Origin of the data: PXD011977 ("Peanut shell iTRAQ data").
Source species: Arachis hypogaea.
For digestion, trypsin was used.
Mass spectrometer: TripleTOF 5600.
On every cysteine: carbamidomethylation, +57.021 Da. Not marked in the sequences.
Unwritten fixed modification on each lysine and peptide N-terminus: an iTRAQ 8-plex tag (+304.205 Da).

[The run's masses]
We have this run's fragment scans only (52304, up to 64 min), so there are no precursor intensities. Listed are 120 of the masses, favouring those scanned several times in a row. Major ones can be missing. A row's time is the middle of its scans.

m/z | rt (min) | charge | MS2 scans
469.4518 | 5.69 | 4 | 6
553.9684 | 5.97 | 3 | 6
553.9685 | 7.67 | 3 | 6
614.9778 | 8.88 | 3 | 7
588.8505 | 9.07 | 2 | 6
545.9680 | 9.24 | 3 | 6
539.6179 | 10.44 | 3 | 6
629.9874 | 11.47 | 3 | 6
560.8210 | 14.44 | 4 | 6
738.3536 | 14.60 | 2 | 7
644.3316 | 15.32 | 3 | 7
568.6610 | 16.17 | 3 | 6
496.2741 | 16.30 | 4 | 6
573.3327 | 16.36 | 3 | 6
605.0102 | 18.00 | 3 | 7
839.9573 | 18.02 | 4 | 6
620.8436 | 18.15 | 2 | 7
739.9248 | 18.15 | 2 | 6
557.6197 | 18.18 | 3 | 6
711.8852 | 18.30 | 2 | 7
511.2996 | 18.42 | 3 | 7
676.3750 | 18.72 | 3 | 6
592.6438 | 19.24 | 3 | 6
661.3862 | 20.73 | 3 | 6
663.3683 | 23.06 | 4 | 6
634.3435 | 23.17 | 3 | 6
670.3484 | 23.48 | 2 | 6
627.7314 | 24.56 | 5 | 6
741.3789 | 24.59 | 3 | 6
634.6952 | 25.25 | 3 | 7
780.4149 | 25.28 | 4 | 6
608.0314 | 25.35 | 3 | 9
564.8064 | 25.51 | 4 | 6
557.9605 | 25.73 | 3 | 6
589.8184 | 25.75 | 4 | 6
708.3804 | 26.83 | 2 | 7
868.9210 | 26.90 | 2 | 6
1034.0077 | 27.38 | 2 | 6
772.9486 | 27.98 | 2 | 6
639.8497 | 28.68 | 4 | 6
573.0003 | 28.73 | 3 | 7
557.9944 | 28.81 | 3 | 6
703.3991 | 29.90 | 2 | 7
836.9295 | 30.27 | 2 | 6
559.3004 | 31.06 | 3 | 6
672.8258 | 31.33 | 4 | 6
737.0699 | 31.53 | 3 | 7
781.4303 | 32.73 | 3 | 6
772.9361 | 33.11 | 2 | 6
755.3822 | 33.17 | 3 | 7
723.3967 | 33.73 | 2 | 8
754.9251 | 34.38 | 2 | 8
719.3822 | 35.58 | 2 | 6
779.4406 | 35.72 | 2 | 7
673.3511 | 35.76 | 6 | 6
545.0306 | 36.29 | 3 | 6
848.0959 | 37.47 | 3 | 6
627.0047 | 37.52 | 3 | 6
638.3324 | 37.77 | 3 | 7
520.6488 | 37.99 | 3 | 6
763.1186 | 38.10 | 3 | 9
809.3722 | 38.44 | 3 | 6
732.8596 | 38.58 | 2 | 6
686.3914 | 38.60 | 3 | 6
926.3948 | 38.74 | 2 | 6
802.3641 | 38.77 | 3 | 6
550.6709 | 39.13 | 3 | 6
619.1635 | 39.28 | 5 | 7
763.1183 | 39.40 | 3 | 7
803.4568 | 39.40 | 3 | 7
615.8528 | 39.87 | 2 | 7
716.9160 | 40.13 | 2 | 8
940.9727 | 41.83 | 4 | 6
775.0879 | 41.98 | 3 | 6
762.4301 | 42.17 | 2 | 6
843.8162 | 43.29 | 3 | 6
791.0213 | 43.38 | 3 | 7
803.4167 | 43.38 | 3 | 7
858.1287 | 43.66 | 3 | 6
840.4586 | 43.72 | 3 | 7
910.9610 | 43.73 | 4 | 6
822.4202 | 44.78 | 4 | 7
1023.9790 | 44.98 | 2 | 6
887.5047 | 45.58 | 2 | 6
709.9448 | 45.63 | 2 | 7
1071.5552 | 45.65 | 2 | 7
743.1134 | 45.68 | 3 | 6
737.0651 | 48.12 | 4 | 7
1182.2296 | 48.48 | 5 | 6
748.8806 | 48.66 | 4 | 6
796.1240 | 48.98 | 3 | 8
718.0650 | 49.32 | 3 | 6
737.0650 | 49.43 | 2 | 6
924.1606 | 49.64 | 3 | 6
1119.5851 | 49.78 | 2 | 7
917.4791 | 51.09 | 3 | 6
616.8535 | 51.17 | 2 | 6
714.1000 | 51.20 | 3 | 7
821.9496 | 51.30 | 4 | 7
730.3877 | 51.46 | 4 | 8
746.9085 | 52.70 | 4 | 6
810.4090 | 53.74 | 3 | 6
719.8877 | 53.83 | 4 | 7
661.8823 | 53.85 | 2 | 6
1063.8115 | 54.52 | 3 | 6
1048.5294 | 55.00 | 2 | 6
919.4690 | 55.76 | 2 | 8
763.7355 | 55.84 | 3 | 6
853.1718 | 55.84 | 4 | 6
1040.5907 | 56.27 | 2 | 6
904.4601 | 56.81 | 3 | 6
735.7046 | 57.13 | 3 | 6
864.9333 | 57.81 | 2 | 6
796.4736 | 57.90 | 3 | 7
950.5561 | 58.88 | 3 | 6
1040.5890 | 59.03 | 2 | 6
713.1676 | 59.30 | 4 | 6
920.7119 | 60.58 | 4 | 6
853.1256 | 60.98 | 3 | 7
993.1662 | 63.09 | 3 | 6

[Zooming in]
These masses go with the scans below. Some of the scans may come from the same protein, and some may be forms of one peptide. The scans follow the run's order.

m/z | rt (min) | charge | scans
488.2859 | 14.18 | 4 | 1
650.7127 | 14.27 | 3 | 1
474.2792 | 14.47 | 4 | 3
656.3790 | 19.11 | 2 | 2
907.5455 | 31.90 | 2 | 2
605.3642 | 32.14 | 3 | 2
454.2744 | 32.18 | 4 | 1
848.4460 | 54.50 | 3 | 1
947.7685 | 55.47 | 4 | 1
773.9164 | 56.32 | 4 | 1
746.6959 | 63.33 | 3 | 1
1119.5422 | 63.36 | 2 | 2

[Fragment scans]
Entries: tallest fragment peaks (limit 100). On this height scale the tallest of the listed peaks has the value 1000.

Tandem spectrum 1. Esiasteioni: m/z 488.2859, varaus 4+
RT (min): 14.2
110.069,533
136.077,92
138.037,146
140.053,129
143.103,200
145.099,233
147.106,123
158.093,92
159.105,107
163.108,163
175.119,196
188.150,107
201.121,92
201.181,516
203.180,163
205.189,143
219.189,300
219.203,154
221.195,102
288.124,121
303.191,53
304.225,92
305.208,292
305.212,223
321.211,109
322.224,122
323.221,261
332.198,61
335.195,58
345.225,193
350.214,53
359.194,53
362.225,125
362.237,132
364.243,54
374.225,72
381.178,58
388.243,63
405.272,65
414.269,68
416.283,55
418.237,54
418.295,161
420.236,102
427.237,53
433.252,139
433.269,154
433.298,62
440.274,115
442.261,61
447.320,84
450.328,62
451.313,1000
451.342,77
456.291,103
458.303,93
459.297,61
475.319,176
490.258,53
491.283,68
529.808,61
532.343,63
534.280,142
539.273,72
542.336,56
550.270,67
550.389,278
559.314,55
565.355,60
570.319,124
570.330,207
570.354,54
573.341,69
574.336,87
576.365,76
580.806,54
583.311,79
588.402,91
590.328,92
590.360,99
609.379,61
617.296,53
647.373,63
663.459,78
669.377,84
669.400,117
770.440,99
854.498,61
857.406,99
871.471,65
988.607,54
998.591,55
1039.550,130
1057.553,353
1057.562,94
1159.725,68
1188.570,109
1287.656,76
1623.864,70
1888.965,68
Best match: QHVTTEGMVLVK
How sure: 0.99
From: a variant or close relative of Cullin-1 (Ahy_A04g020744, A0A445DIE9)
Explained peaks: imm(H) = 110.069 | intact tag = 305.212 | b3++ = 335.195 | a1+ = 405.272 | b5-H2O++ = 427.237 | b1+ = 433.269 | y1+ = 451.313 | a2+ = 542.336 | y2+ = 550.389 | b2+ = 570.330 | y3+ = 663.459 | b3+ = 669.400 | b4+ = 770.440 | b7-H2O+ = 1039.550 | b7+ = 1057.562 | b8+ = 1188.570 | b9+ = 1287.656

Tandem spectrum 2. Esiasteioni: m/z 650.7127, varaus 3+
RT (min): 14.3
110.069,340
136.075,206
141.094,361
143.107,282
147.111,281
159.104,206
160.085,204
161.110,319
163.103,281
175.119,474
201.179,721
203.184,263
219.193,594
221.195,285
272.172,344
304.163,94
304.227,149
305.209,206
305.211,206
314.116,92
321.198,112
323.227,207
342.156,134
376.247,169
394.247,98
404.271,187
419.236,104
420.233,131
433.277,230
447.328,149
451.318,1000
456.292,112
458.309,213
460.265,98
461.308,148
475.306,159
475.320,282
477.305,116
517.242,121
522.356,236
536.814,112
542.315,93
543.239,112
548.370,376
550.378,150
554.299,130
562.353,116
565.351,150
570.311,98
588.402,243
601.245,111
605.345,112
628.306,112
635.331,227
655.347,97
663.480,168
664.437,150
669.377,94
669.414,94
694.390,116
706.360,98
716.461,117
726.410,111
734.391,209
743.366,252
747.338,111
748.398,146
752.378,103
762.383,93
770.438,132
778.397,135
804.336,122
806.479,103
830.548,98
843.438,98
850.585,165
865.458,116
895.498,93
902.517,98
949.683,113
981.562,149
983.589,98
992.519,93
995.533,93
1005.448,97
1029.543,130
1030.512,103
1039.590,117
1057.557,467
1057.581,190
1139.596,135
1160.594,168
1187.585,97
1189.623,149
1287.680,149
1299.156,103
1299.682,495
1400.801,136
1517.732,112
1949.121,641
The same neutral mass as scan 1, at another charge and at about the same time. Shared peaks include scan 1's b1+, b4+, b7+, b9+, y1+ and y2+.
Best match: QHVTTEGMVLVK
How sure: 0.99
From: a variant or close relative of Cullin-1 (Ahy_A04g020744, A0A445DIE9)
Explained peaks: imm(H) = 110.069 | intact tag = 305.211 | b1+ = 433.277 | y1+ = 451.318 | y2+ = 550.378 | b9-H2O++ = 635.331 | y3+ = 663.480 | b4+ = 770.438 | b7+ = 1057.557 | b9+ = 1287.680

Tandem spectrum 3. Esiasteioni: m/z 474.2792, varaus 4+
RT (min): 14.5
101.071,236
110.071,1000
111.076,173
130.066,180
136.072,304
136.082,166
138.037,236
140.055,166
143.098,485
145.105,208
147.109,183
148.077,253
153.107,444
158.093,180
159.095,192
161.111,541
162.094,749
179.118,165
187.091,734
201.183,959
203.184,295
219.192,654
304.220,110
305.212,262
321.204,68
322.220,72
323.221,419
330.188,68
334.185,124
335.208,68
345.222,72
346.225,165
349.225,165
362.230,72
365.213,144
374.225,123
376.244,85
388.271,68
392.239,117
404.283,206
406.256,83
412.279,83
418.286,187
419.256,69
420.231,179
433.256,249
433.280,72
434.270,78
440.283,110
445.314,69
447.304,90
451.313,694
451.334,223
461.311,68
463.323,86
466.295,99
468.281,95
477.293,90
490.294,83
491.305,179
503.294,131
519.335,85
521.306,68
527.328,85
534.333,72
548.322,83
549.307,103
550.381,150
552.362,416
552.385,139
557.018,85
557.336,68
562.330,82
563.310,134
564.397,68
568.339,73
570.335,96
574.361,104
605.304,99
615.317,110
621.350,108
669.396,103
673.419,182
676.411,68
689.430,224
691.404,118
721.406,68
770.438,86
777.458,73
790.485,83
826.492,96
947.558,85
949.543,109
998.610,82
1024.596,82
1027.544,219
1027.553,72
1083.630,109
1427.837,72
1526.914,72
Best match: QHVTAEGMALVK as its M+2 isotope
How sure: 0.70
From: Cullin-1 (Ahy_A04g020744, A0A445DIE9), if the peptide is right
Explained peaks: imm(Q) = 101.071 | imm(H) = 110.071 | imm(H) isotope = 111.076 | intact tag = 305.212 | b3++ = 335.208 | b1+ = 433.280 | y1+ = 451.313 | y2+ = 550.381 | b2+ = 570.335 | b9++ = 615.317 | b3+ = 669.396 | b11++ = 721.406 | b4+ = 770.438 | b7+ = 1027.544

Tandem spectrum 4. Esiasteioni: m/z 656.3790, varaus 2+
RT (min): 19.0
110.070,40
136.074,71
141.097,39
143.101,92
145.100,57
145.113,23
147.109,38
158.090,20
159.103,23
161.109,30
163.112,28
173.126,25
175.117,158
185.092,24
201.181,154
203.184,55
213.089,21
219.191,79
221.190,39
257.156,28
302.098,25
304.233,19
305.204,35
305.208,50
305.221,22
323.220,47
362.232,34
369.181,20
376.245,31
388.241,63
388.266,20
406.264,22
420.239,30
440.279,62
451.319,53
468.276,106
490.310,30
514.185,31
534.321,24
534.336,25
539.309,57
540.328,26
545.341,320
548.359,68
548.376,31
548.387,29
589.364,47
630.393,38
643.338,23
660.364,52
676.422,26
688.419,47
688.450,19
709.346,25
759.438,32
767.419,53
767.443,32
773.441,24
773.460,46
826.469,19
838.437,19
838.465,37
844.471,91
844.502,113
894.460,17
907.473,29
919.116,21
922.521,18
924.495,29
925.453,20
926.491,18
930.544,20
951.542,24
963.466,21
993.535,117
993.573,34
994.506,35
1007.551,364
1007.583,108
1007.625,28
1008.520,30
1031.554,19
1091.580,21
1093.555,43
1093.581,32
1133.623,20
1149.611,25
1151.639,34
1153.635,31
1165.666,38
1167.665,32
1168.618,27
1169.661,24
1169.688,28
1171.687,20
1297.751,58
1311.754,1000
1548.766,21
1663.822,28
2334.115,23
Best match: YAIDASIVR
How sure: 0.99
From: Cullin-1 (Ahy_A04g020744, A0A445DIE9)
Explained peaks: imm(Y) = 136.074 | y1-NH3+ = 158.090 | y1+ = 175.117 | y2-NH3+ = 257.156 | a1+ = 440.279 | b1+ = 468.276 | b2+ = 539.309 | y5+ = 545.341 | y6-NH3+ = 643.338 | y6+ = 660.364 | b4+ = 767.419 | y7+ = 773.460 | y8-H2O+ = 826.469 | b5+ = 838.465 | y8+ = 844.502 | b6-H2O+ = 907.473 | precursor+ = 1311.754

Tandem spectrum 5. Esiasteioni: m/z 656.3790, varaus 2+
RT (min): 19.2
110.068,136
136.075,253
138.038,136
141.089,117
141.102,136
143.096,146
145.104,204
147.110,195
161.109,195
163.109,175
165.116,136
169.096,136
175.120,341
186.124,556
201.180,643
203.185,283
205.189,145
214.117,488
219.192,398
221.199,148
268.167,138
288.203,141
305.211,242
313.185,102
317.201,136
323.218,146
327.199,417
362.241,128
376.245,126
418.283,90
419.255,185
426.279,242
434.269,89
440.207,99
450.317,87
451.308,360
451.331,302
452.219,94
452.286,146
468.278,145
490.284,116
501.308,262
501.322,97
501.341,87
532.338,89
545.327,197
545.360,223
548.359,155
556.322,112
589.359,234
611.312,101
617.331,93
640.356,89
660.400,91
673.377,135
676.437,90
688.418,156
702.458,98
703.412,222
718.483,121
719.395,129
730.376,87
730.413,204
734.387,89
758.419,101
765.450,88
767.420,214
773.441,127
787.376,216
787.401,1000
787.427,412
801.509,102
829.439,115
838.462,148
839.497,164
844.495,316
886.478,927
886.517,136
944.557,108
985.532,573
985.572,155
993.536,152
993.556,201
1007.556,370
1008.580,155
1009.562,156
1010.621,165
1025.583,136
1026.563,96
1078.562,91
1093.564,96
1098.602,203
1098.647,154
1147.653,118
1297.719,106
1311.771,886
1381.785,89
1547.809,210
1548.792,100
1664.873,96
The same precursor as scan 4 and at about the same time. Recurring here: that scan's b1+, b4+, b5+, y1+, y7+ and y8+.
Best match: YAIDASIVR
How sure: 0.90
From: Cullin-1 (Ahy_A04g020744, A0A445DIE9)
Explained peaks: imm(Y) = 136.075 | y1+ = 175.120 | intact tag = 305.211 | b1+ = 468.278 | b4+ = 767.420 | y7+ = 773.441 | b5+ = 838.462 | y8+ = 844.495

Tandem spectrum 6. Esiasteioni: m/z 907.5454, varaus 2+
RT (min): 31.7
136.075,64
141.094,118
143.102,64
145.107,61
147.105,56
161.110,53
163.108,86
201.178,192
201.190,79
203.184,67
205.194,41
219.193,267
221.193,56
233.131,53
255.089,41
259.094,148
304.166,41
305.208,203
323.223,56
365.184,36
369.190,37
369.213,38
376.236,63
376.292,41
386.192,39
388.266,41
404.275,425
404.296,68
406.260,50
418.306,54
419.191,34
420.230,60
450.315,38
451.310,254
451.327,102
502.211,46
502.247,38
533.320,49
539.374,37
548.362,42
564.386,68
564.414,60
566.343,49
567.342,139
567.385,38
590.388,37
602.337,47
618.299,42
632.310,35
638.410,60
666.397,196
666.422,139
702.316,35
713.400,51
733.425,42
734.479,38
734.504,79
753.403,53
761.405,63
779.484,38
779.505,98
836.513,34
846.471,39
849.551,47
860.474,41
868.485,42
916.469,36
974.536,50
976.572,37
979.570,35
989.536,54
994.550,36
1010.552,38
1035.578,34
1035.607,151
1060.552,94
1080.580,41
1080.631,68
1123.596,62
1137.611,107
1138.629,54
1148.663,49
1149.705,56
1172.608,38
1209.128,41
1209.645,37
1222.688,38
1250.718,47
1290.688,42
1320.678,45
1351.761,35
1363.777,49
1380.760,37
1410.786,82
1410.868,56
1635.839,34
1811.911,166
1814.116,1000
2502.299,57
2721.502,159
Best match: VYVIGEDGILK
How sure: 0.99
From: phosphoglycolate phosphatase (Ahy_B04g073612, A0A444ZQV2)
Explained peaks: imm(Y) = 136.075 | a1+ = 376.292 | b1+ = 404.275 | y1+ = 451.310 | y8-NH3++ = 566.343 | b2+ = 567.342 | a3+ = 638.410 | b3+ = 666.422 | y4+ = 734.504 | b4+ = 779.505 | b5+ = 836.513 | y5+ = 849.551 | y7+ = 1035.607 | b7+ = 1080.580 | b8+ = 1137.611 | y8+ = 1148.663 | a9+ = 1222.688 | b9+ = 1250.718 | b10+ = 1363.777 | y10+ = 1410.786

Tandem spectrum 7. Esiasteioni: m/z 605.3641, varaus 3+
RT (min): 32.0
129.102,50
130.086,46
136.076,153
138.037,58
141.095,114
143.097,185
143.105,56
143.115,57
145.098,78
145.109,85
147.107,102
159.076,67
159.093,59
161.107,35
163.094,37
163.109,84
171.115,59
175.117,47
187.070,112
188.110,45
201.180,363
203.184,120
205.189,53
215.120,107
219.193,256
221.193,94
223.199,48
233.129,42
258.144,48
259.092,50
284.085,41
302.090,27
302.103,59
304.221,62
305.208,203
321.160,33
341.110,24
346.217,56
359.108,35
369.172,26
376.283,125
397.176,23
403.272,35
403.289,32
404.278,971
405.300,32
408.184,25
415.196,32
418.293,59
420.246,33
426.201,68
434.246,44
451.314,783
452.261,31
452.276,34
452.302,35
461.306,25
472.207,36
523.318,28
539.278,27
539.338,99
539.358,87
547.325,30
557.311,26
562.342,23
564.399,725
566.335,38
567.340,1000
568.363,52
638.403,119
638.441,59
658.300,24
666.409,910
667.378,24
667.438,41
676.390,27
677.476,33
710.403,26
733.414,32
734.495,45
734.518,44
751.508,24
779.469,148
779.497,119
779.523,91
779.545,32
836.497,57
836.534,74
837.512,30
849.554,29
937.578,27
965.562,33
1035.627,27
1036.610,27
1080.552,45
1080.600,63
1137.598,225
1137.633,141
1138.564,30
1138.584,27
The same neutral mass as scan 6, in a different charge state and at about the same time. Recurring here: that scan's b1+, b2+, b3+, b4+, b7+, b8+, y1+ and y4+.
Best match: VYVIGEDGILK
How sure: 0.99
From: phosphoglycolate phosphatase (Ahy_B04g073612, A0A444ZQV2)
Explained peaks: imm(Y) = 136.076 | internal GE-CO = 159.076 | internal GE = 187.070 | intact tag = 305.208 | a1+ = 376.283 | b1+ = 404.278 | y1+ = 451.314 | a2+ = 539.358 | y2+ = 564.399 | y8-NH3++ = 566.335 | b2+ = 567.340 | a3+ = 638.403 | b3+ = 666.409 | y3+ = 677.476 | y4+ = 734.518 | b4+ = 779.497 | b5+ = 836.534 | b6+ = 965.562 | b7+ = 1080.600 | b8+ = 1137.598

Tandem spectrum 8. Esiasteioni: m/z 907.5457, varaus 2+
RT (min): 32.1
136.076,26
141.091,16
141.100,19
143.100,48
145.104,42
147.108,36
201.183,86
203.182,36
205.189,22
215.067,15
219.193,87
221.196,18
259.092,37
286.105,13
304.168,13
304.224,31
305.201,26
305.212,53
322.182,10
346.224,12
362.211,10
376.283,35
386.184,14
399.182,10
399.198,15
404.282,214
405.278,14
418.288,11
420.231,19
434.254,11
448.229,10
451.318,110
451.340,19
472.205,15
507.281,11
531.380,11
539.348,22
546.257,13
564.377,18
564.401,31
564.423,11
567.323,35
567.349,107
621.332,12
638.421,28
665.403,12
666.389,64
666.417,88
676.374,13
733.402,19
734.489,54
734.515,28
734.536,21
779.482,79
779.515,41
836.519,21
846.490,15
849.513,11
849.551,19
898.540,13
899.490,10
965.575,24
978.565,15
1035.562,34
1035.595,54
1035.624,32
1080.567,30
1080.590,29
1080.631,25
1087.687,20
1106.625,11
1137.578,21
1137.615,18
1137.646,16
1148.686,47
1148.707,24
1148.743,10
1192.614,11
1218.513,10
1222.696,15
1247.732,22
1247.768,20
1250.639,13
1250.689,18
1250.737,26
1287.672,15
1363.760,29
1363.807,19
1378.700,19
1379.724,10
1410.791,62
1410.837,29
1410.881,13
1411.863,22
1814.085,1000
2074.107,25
The same precursor as scan 6 and at about the same time. Recurring here: that scan's b7+, b8+, b10+, y1+, y4+, y5+, y7+ and y8+.
Best match: VYVIGEDGILK
How sure: 0.99
From: phosphoglycolate phosphatase (Ahy_B04g073612, A0A444ZQV2)
Explained peaks: imm(Y) = 136.076 | intact tag = 305.212 | a1+ = 376.283 | b1+ = 404.282 | y1+ = 451.318 | a2+ = 539.348 | y2+ = 564.401 | b2+ = 567.349 | a3+ = 638.421 | b3+ = 666.417 | y4+ = 734.515 | b4+ = 779.482 | b5+ = 836.519 | y5+ = 849.551 | precursor-H2O++ = 898.540 | b6+ = 965.575 | y6+ = 978.565 | y7+ = 1035.595 | b7+ = 1080.590 | b8+ = 1137.615 | y8+ = 1148.686 | a9+ = 1222.696 | y9+ = 1247.768 | b9+ = 1250.689 | b10+ = 1363.760 | y10+ = 1410.837 | precursor+ = 1814.085

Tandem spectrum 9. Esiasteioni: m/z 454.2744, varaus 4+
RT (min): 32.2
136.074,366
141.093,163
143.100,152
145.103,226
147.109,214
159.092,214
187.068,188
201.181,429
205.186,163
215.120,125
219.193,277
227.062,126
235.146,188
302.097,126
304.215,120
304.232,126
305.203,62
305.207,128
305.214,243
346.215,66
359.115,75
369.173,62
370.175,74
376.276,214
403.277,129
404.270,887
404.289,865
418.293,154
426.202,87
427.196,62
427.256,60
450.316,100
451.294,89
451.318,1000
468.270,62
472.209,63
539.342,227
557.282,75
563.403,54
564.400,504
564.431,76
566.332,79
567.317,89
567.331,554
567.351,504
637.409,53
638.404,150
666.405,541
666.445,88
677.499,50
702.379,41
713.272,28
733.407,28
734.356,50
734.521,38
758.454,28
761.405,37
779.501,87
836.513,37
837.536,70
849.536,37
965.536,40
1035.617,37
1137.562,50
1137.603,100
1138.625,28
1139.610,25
The same neutral mass as scan 7, in a different charge state and at about the same time. Recurring here: that scan's b1+, b2+, b3+, b4+, b8+, y1+, y2+ and y4+.
Best match: VYVIGEDGILK
How sure: 0.99
From: phosphoglycolate phosphatase (Ahy_B04g073612, A0A444ZQV2)
Explained peaks: imm(Y) = 136.074 | internal GED = 302.097 | intact tag = 305.214 | b1+ = 404.289 | y1+ = 451.318 | a2+ = 539.342 | y2+ = 564.400 | y8-NH3++ = 566.332 | b2+ = 567.351 | b3+ = 666.405 | y3+ = 677.499 | y4+ = 734.521 | b4+ = 779.501 | b5+ = 836.513 | y5+ = 849.536 | y7+ = 1035.617 | b8+ = 1137.603

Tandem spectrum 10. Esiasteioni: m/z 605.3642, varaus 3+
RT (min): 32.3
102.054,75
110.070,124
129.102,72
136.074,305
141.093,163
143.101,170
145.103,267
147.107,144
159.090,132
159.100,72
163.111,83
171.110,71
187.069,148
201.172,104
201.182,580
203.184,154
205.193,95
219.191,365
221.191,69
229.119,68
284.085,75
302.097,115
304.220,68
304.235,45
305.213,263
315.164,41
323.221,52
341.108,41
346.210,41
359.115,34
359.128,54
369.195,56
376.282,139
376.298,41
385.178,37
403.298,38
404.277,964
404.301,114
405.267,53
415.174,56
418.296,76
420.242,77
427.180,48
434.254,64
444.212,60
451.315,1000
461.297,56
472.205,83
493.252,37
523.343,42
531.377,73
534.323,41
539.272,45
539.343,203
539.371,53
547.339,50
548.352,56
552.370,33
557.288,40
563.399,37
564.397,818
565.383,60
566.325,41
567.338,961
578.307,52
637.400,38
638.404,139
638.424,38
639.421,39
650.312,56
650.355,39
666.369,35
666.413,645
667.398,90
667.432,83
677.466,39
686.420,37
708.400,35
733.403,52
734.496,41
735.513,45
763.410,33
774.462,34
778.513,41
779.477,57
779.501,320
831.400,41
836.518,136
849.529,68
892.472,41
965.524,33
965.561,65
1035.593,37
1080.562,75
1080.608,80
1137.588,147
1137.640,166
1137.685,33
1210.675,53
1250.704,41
Same precursor as scan 7 and at about the same time. Recurring here: scan 7's b3+, b4+, b5+, b6+, b7+, b8+, y1+ and y2+.
Best match: VYVIGEDGILK
How sure: 0.99
From: phosphoglycolate phosphatase (Ahy_B04g073612, A0A444ZQV2)
Explained peaks: imm(E) = 102.054 | imm(Y) = 136.074 | internal GE = 187.069 | internal GED-H2O = 284.085 | internal GED = 302.097 | intact tag = 305.213 | internal GEDG = 359.115 | a1+ = 376.282 | b1+ = 404.277 | y1+ = 451.315 | a2+ = 539.343 | y2+ = 564.397 | y8-NH3++ = 566.325 | b2+ = 567.338 | a3+ = 638.424 | b3+ = 666.413 | y4+ = 734.496 | b4+ = 779.501 | b5+ = 836.518 | y5+ = 849.529 | b6+ = 965.561 | y7+ = 1035.593 | b7+ = 1080.608 | b8+ = 1137.588 | b9+ = 1250.704

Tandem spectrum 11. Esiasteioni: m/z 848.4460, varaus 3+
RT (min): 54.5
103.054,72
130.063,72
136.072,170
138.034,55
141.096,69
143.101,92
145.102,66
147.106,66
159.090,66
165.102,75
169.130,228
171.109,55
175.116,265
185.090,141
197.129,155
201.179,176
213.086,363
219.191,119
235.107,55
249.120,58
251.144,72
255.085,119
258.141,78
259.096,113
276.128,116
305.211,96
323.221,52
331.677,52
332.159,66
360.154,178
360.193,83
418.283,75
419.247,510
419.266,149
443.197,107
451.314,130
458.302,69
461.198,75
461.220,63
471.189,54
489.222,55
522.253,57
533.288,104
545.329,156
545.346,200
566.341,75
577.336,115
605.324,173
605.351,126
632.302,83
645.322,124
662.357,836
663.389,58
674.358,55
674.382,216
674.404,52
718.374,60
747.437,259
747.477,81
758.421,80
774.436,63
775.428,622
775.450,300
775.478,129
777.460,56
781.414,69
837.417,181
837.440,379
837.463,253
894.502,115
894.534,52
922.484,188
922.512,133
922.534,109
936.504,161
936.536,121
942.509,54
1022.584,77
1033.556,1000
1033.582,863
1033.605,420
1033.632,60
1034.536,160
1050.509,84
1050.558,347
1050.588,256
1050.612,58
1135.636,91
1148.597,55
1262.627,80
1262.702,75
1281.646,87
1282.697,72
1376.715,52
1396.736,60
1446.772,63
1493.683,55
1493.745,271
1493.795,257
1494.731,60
Best match: NWGLFQPDFTPVYESGILR
How sure: 0.99
From: glucan endo-1,3-beta-D-glucosidase (Ahy_A04g017157, A0A445DA68)
Explained peaks: imm(Y) = 136.072 | imm(W) = 159.090 | y1+ = 175.116 | internal SGI = 258.141 | intact tag = 305.211 | internal PDF = 360.154 | b1+ = 419.247 | y4+ = 458.302 | internal PDFT = 461.198 | y5+ = 545.346 | a2+ = 577.336 | b2+ = 605.324 | b3-NH3+ = 645.322 | b3+ = 662.357 | y6+ = 674.382 | a4+ = 747.437 | b4-NH3+ = 758.421 | b4+ = 775.450 | y7+ = 837.440 | a5+ = 894.502 | b5+ = 922.512 | y8+ = 936.504 | y9+ = 1033.556 | b6+ = 1050.558 | b8+ = 1262.627 | y12+ = 1396.736 | y13+ = 1493.745

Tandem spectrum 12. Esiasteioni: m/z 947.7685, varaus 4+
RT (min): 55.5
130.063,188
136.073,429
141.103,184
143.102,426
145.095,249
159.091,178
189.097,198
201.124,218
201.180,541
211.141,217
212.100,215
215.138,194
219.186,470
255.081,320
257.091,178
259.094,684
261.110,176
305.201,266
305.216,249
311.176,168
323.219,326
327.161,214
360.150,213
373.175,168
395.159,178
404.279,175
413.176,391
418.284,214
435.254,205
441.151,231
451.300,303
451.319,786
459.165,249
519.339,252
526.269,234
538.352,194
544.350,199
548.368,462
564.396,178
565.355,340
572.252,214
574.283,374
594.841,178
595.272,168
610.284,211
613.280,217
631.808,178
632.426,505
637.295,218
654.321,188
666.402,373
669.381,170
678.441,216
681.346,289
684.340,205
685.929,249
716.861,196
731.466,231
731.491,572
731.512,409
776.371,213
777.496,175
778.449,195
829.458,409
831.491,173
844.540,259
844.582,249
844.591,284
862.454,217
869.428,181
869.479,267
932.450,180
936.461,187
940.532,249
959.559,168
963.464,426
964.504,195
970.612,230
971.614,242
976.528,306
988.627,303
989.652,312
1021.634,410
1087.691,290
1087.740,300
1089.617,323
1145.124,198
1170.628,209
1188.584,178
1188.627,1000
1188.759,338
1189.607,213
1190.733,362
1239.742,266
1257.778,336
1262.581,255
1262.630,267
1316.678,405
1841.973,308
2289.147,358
Best match: TLLVLSGVTSLETLQSPNNSIQPDFYTNK
How sure: 0.99
From: phosphoglycolate phosphatase (Ahy_B04g073612, A0A444ZQV2)
Explained peaks: imm(Y) = 136.073 | internal PDF = 360.150 | internal SPNN = 413.176 | y1+ = 451.319 | b2+ = 519.339 | y2+ = 565.355 | b3+ = 632.426 | y3+ = 666.402 | b4+ = 731.491 | y4+ = 829.458 | b5+ = 844.582 | b7-H2O+ = 970.612 | b7-H2O+ isotope = 971.614 | y5+ = 976.528 | b7+ = 988.627 | b8+ = 1087.691 | y7-H2O+ = 1170.628 | y7+ = 1188.627 | b9+ = 1188.759 | b10-H2O+ = 1257.778 | y8+ = 1316.678

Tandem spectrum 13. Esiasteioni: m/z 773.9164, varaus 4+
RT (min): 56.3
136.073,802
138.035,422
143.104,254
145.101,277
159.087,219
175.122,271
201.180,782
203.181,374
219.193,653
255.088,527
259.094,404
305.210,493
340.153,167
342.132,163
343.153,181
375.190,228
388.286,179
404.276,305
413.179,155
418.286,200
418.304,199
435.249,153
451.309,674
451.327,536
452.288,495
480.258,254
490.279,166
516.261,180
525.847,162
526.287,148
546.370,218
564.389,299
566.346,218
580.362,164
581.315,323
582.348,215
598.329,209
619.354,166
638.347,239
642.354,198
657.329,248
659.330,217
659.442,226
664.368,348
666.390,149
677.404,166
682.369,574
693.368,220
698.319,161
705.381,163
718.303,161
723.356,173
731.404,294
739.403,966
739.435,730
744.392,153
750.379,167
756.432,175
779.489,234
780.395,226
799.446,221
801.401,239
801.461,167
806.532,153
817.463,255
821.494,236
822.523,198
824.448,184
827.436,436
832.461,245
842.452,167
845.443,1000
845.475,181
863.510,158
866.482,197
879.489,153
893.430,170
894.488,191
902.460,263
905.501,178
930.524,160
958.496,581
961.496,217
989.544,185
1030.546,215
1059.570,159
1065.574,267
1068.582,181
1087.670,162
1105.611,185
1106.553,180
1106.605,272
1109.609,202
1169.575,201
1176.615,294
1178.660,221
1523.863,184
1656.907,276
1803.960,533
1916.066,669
Best match: FETYIFALFNENQKPGPIAER
How sure: 0.99
From: glucan endo-1,3-beta-D-glucosidase (Ahy_A04g017157, A0A445DA68)
Explained peaks: imm(Y) = 136.073 | y1+ = 175.122 | intact tag = 305.210 | b1+ = 452.288 | b2+ = 581.315 | y6+ = 642.354 | b3-H2O+ = 664.368 | b3+ = 682.369 | y7+ = 739.403 | b4-H2O+ = 827.436 | b4+ = 845.443 | y16-NH3++ = 1059.570 | b7+ = 1176.615 | y12+ = 1656.907 | y13+ = 1803.960

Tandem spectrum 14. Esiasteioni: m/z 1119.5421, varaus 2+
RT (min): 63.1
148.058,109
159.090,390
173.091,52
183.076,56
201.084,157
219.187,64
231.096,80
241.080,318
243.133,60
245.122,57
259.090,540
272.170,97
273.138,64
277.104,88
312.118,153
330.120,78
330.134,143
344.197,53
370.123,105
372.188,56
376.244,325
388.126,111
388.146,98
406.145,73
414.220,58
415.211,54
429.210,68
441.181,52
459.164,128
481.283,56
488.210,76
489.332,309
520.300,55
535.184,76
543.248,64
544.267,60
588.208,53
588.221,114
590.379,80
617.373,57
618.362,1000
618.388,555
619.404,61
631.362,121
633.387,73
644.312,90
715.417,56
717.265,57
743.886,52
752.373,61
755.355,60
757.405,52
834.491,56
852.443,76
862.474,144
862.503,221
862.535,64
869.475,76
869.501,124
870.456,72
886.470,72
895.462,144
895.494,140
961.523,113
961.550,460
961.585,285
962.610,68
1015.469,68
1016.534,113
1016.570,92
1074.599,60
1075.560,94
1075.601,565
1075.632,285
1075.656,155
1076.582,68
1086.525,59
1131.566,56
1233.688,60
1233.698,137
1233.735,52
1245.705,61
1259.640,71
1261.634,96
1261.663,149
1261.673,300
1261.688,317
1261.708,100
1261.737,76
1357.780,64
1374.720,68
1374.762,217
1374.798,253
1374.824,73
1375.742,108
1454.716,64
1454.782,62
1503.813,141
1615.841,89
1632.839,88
Best match: ALEPFVNWLEEAEEEE
How sure: 0.99
From: W2 domain-containing protein (Ahy_B04g073670, A0A444ZR46)
Explained peaks: y1+ = 148.058 | imm(W) = 159.090 | y2-H2O+ = 259.090 | y2+ = 277.104 | internal PFV = 344.197 | b1+ = 376.244 | y3-H2O+ = 388.126 | y3+ = 406.145 | internal WLE = 429.210 | b2+ = 489.332 | y4+ = 535.184 | y5-H2O+ = 588.221 | a3+ = 590.379 | b3+ = 618.388 | internal PFVNW = 644.312 | b4+ = 715.417 | y6-H2O+ = 717.265 | a5+ = 834.491 | b5+ = 862.503 | b6+ = 961.550 | b7+ = 1075.601 | a8+ = 1233.688 | b8+ = 1261.688 | b9+ = 1374.762 | b10+ = 1503.813 | b11-NH3+ = 1615.841 | b11+ = 1632.839

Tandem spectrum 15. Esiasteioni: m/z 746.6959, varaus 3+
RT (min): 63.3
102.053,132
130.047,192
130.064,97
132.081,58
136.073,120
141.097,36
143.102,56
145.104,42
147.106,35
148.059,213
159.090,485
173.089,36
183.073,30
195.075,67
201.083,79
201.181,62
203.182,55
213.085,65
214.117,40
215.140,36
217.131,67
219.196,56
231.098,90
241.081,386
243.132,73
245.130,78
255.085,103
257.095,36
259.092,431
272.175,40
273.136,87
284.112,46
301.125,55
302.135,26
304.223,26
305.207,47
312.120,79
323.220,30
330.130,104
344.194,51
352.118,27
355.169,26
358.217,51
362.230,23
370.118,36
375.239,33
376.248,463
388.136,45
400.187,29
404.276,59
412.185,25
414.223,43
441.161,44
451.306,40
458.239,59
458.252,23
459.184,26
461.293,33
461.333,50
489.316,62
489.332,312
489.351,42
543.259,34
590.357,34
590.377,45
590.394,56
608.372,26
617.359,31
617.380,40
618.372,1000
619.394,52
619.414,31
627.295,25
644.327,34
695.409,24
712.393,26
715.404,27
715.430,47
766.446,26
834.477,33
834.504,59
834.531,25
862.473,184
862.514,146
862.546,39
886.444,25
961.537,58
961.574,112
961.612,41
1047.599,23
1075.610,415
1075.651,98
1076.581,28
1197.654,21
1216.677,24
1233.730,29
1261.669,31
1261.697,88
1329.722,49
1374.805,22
The same neutral mass as scan 14, in a different charge state and at about the same time. Recurring here: scan 14's b1+, b2+, b4+, b5+, b7+, b8+ and y1+.
Best match: ALEPFVNWLEEAEEEE
How sure: 0.99
From: W2 domain-containing protein (Ahy_B04g073670, A0A444ZR46)
Explained peaks: y1+ = 148.059 | imm(W) = 159.090 | internal VN = 214.117 | internal LE-CO = 215.140 | internal LE = 243.132 | internal PF = 245.130 | y2-H2O+ = 259.092 | internal EEA-H2O = 312.120 | internal EEA = 330.130 | internal PFV = 344.194 | b1+ = 376.248 | y3-H2O+ = 388.136 | internal PFVN = 458.239 | a2+ = 461.333 | b2+ = 489.332 | internal NWLE = 543.259 | a3+ = 590.377 | b3+ = 618.372 | b4+ = 715.430 | a5+ = 834.504 | b5+ = 862.514 | b6+ = 961.574 | b7+ = 1075.610 | b8+ = 1261.697

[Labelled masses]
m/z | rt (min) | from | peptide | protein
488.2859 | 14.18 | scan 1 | QHVTTEGMVLVK | a variant or close relative of Cullin-1 (A0A445DIE9)
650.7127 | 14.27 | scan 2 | QHVTTEGMVLVK | a variant or close relative of Cullin-1 (A0A445DIE9)
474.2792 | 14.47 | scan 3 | QHVTAEGMALVK as its M+2 isotope (uncertain) | Cullin-1 (A0A445DIE9), if the peptide is right
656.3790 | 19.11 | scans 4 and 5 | YAIDASIVR | Cullin-1 (A0A445DIE9)
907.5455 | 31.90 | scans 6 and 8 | VYVIGEDGILK | phosphoglycolate phosphatase (A0A444ZQV2)
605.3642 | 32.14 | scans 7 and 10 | VYVIGEDGILK | phosphoglycolate phosphatase (A0A444ZQV2)
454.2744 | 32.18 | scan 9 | VYVIGEDGILK | phosphoglycolate phosphatase (A0A444ZQV2)
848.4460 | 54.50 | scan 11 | NWGLFQPDFTPVYESGILR | glucan endo-1,3-beta-D-glucosidase (A0A445DA68)
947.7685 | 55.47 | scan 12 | TLLVLSGVTSLETLQSPNNSIQPDFYTNK | phosphoglycolate phosphatase (A0A444ZQV2)
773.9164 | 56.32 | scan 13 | FETYIFALFNENQKPGPIAER | glucan endo-1,3-beta-D-glucosidase (A0A445DA68)
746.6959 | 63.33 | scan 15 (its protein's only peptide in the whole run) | ALEPFVNWLEEAEEEE | W2 domain-containing protein (A0A444ZR46) (rests on one peptide)
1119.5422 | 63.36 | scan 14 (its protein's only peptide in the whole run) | ALEPFVNWLEEAEEEE | W2 domain-containing protein (A0A444ZR46) (rests on one peptide)

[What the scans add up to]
- Scans 1, 2, 4 and 5: 2 peptides of Cullin-1 (Ahy_A04g020744, A0A445DIE9) or of its close relatives. Scan 3 may belong here too.
- Scans 6, 7, 8, 9, 10 and 12: 2 peptides of phosphoglycolate phosphatase (Ahy_B04g073612, A0A444ZQV2). These scans cover residues 172-182 and 328-356 of its 368 residues.
- Scans 11 and 13: 2 peptides of glucan endo-1,3-beta-D-glucosidase (Ahy_A04g017157, A0A445DA68). These scans cover residues 302-341 of its 452 residues.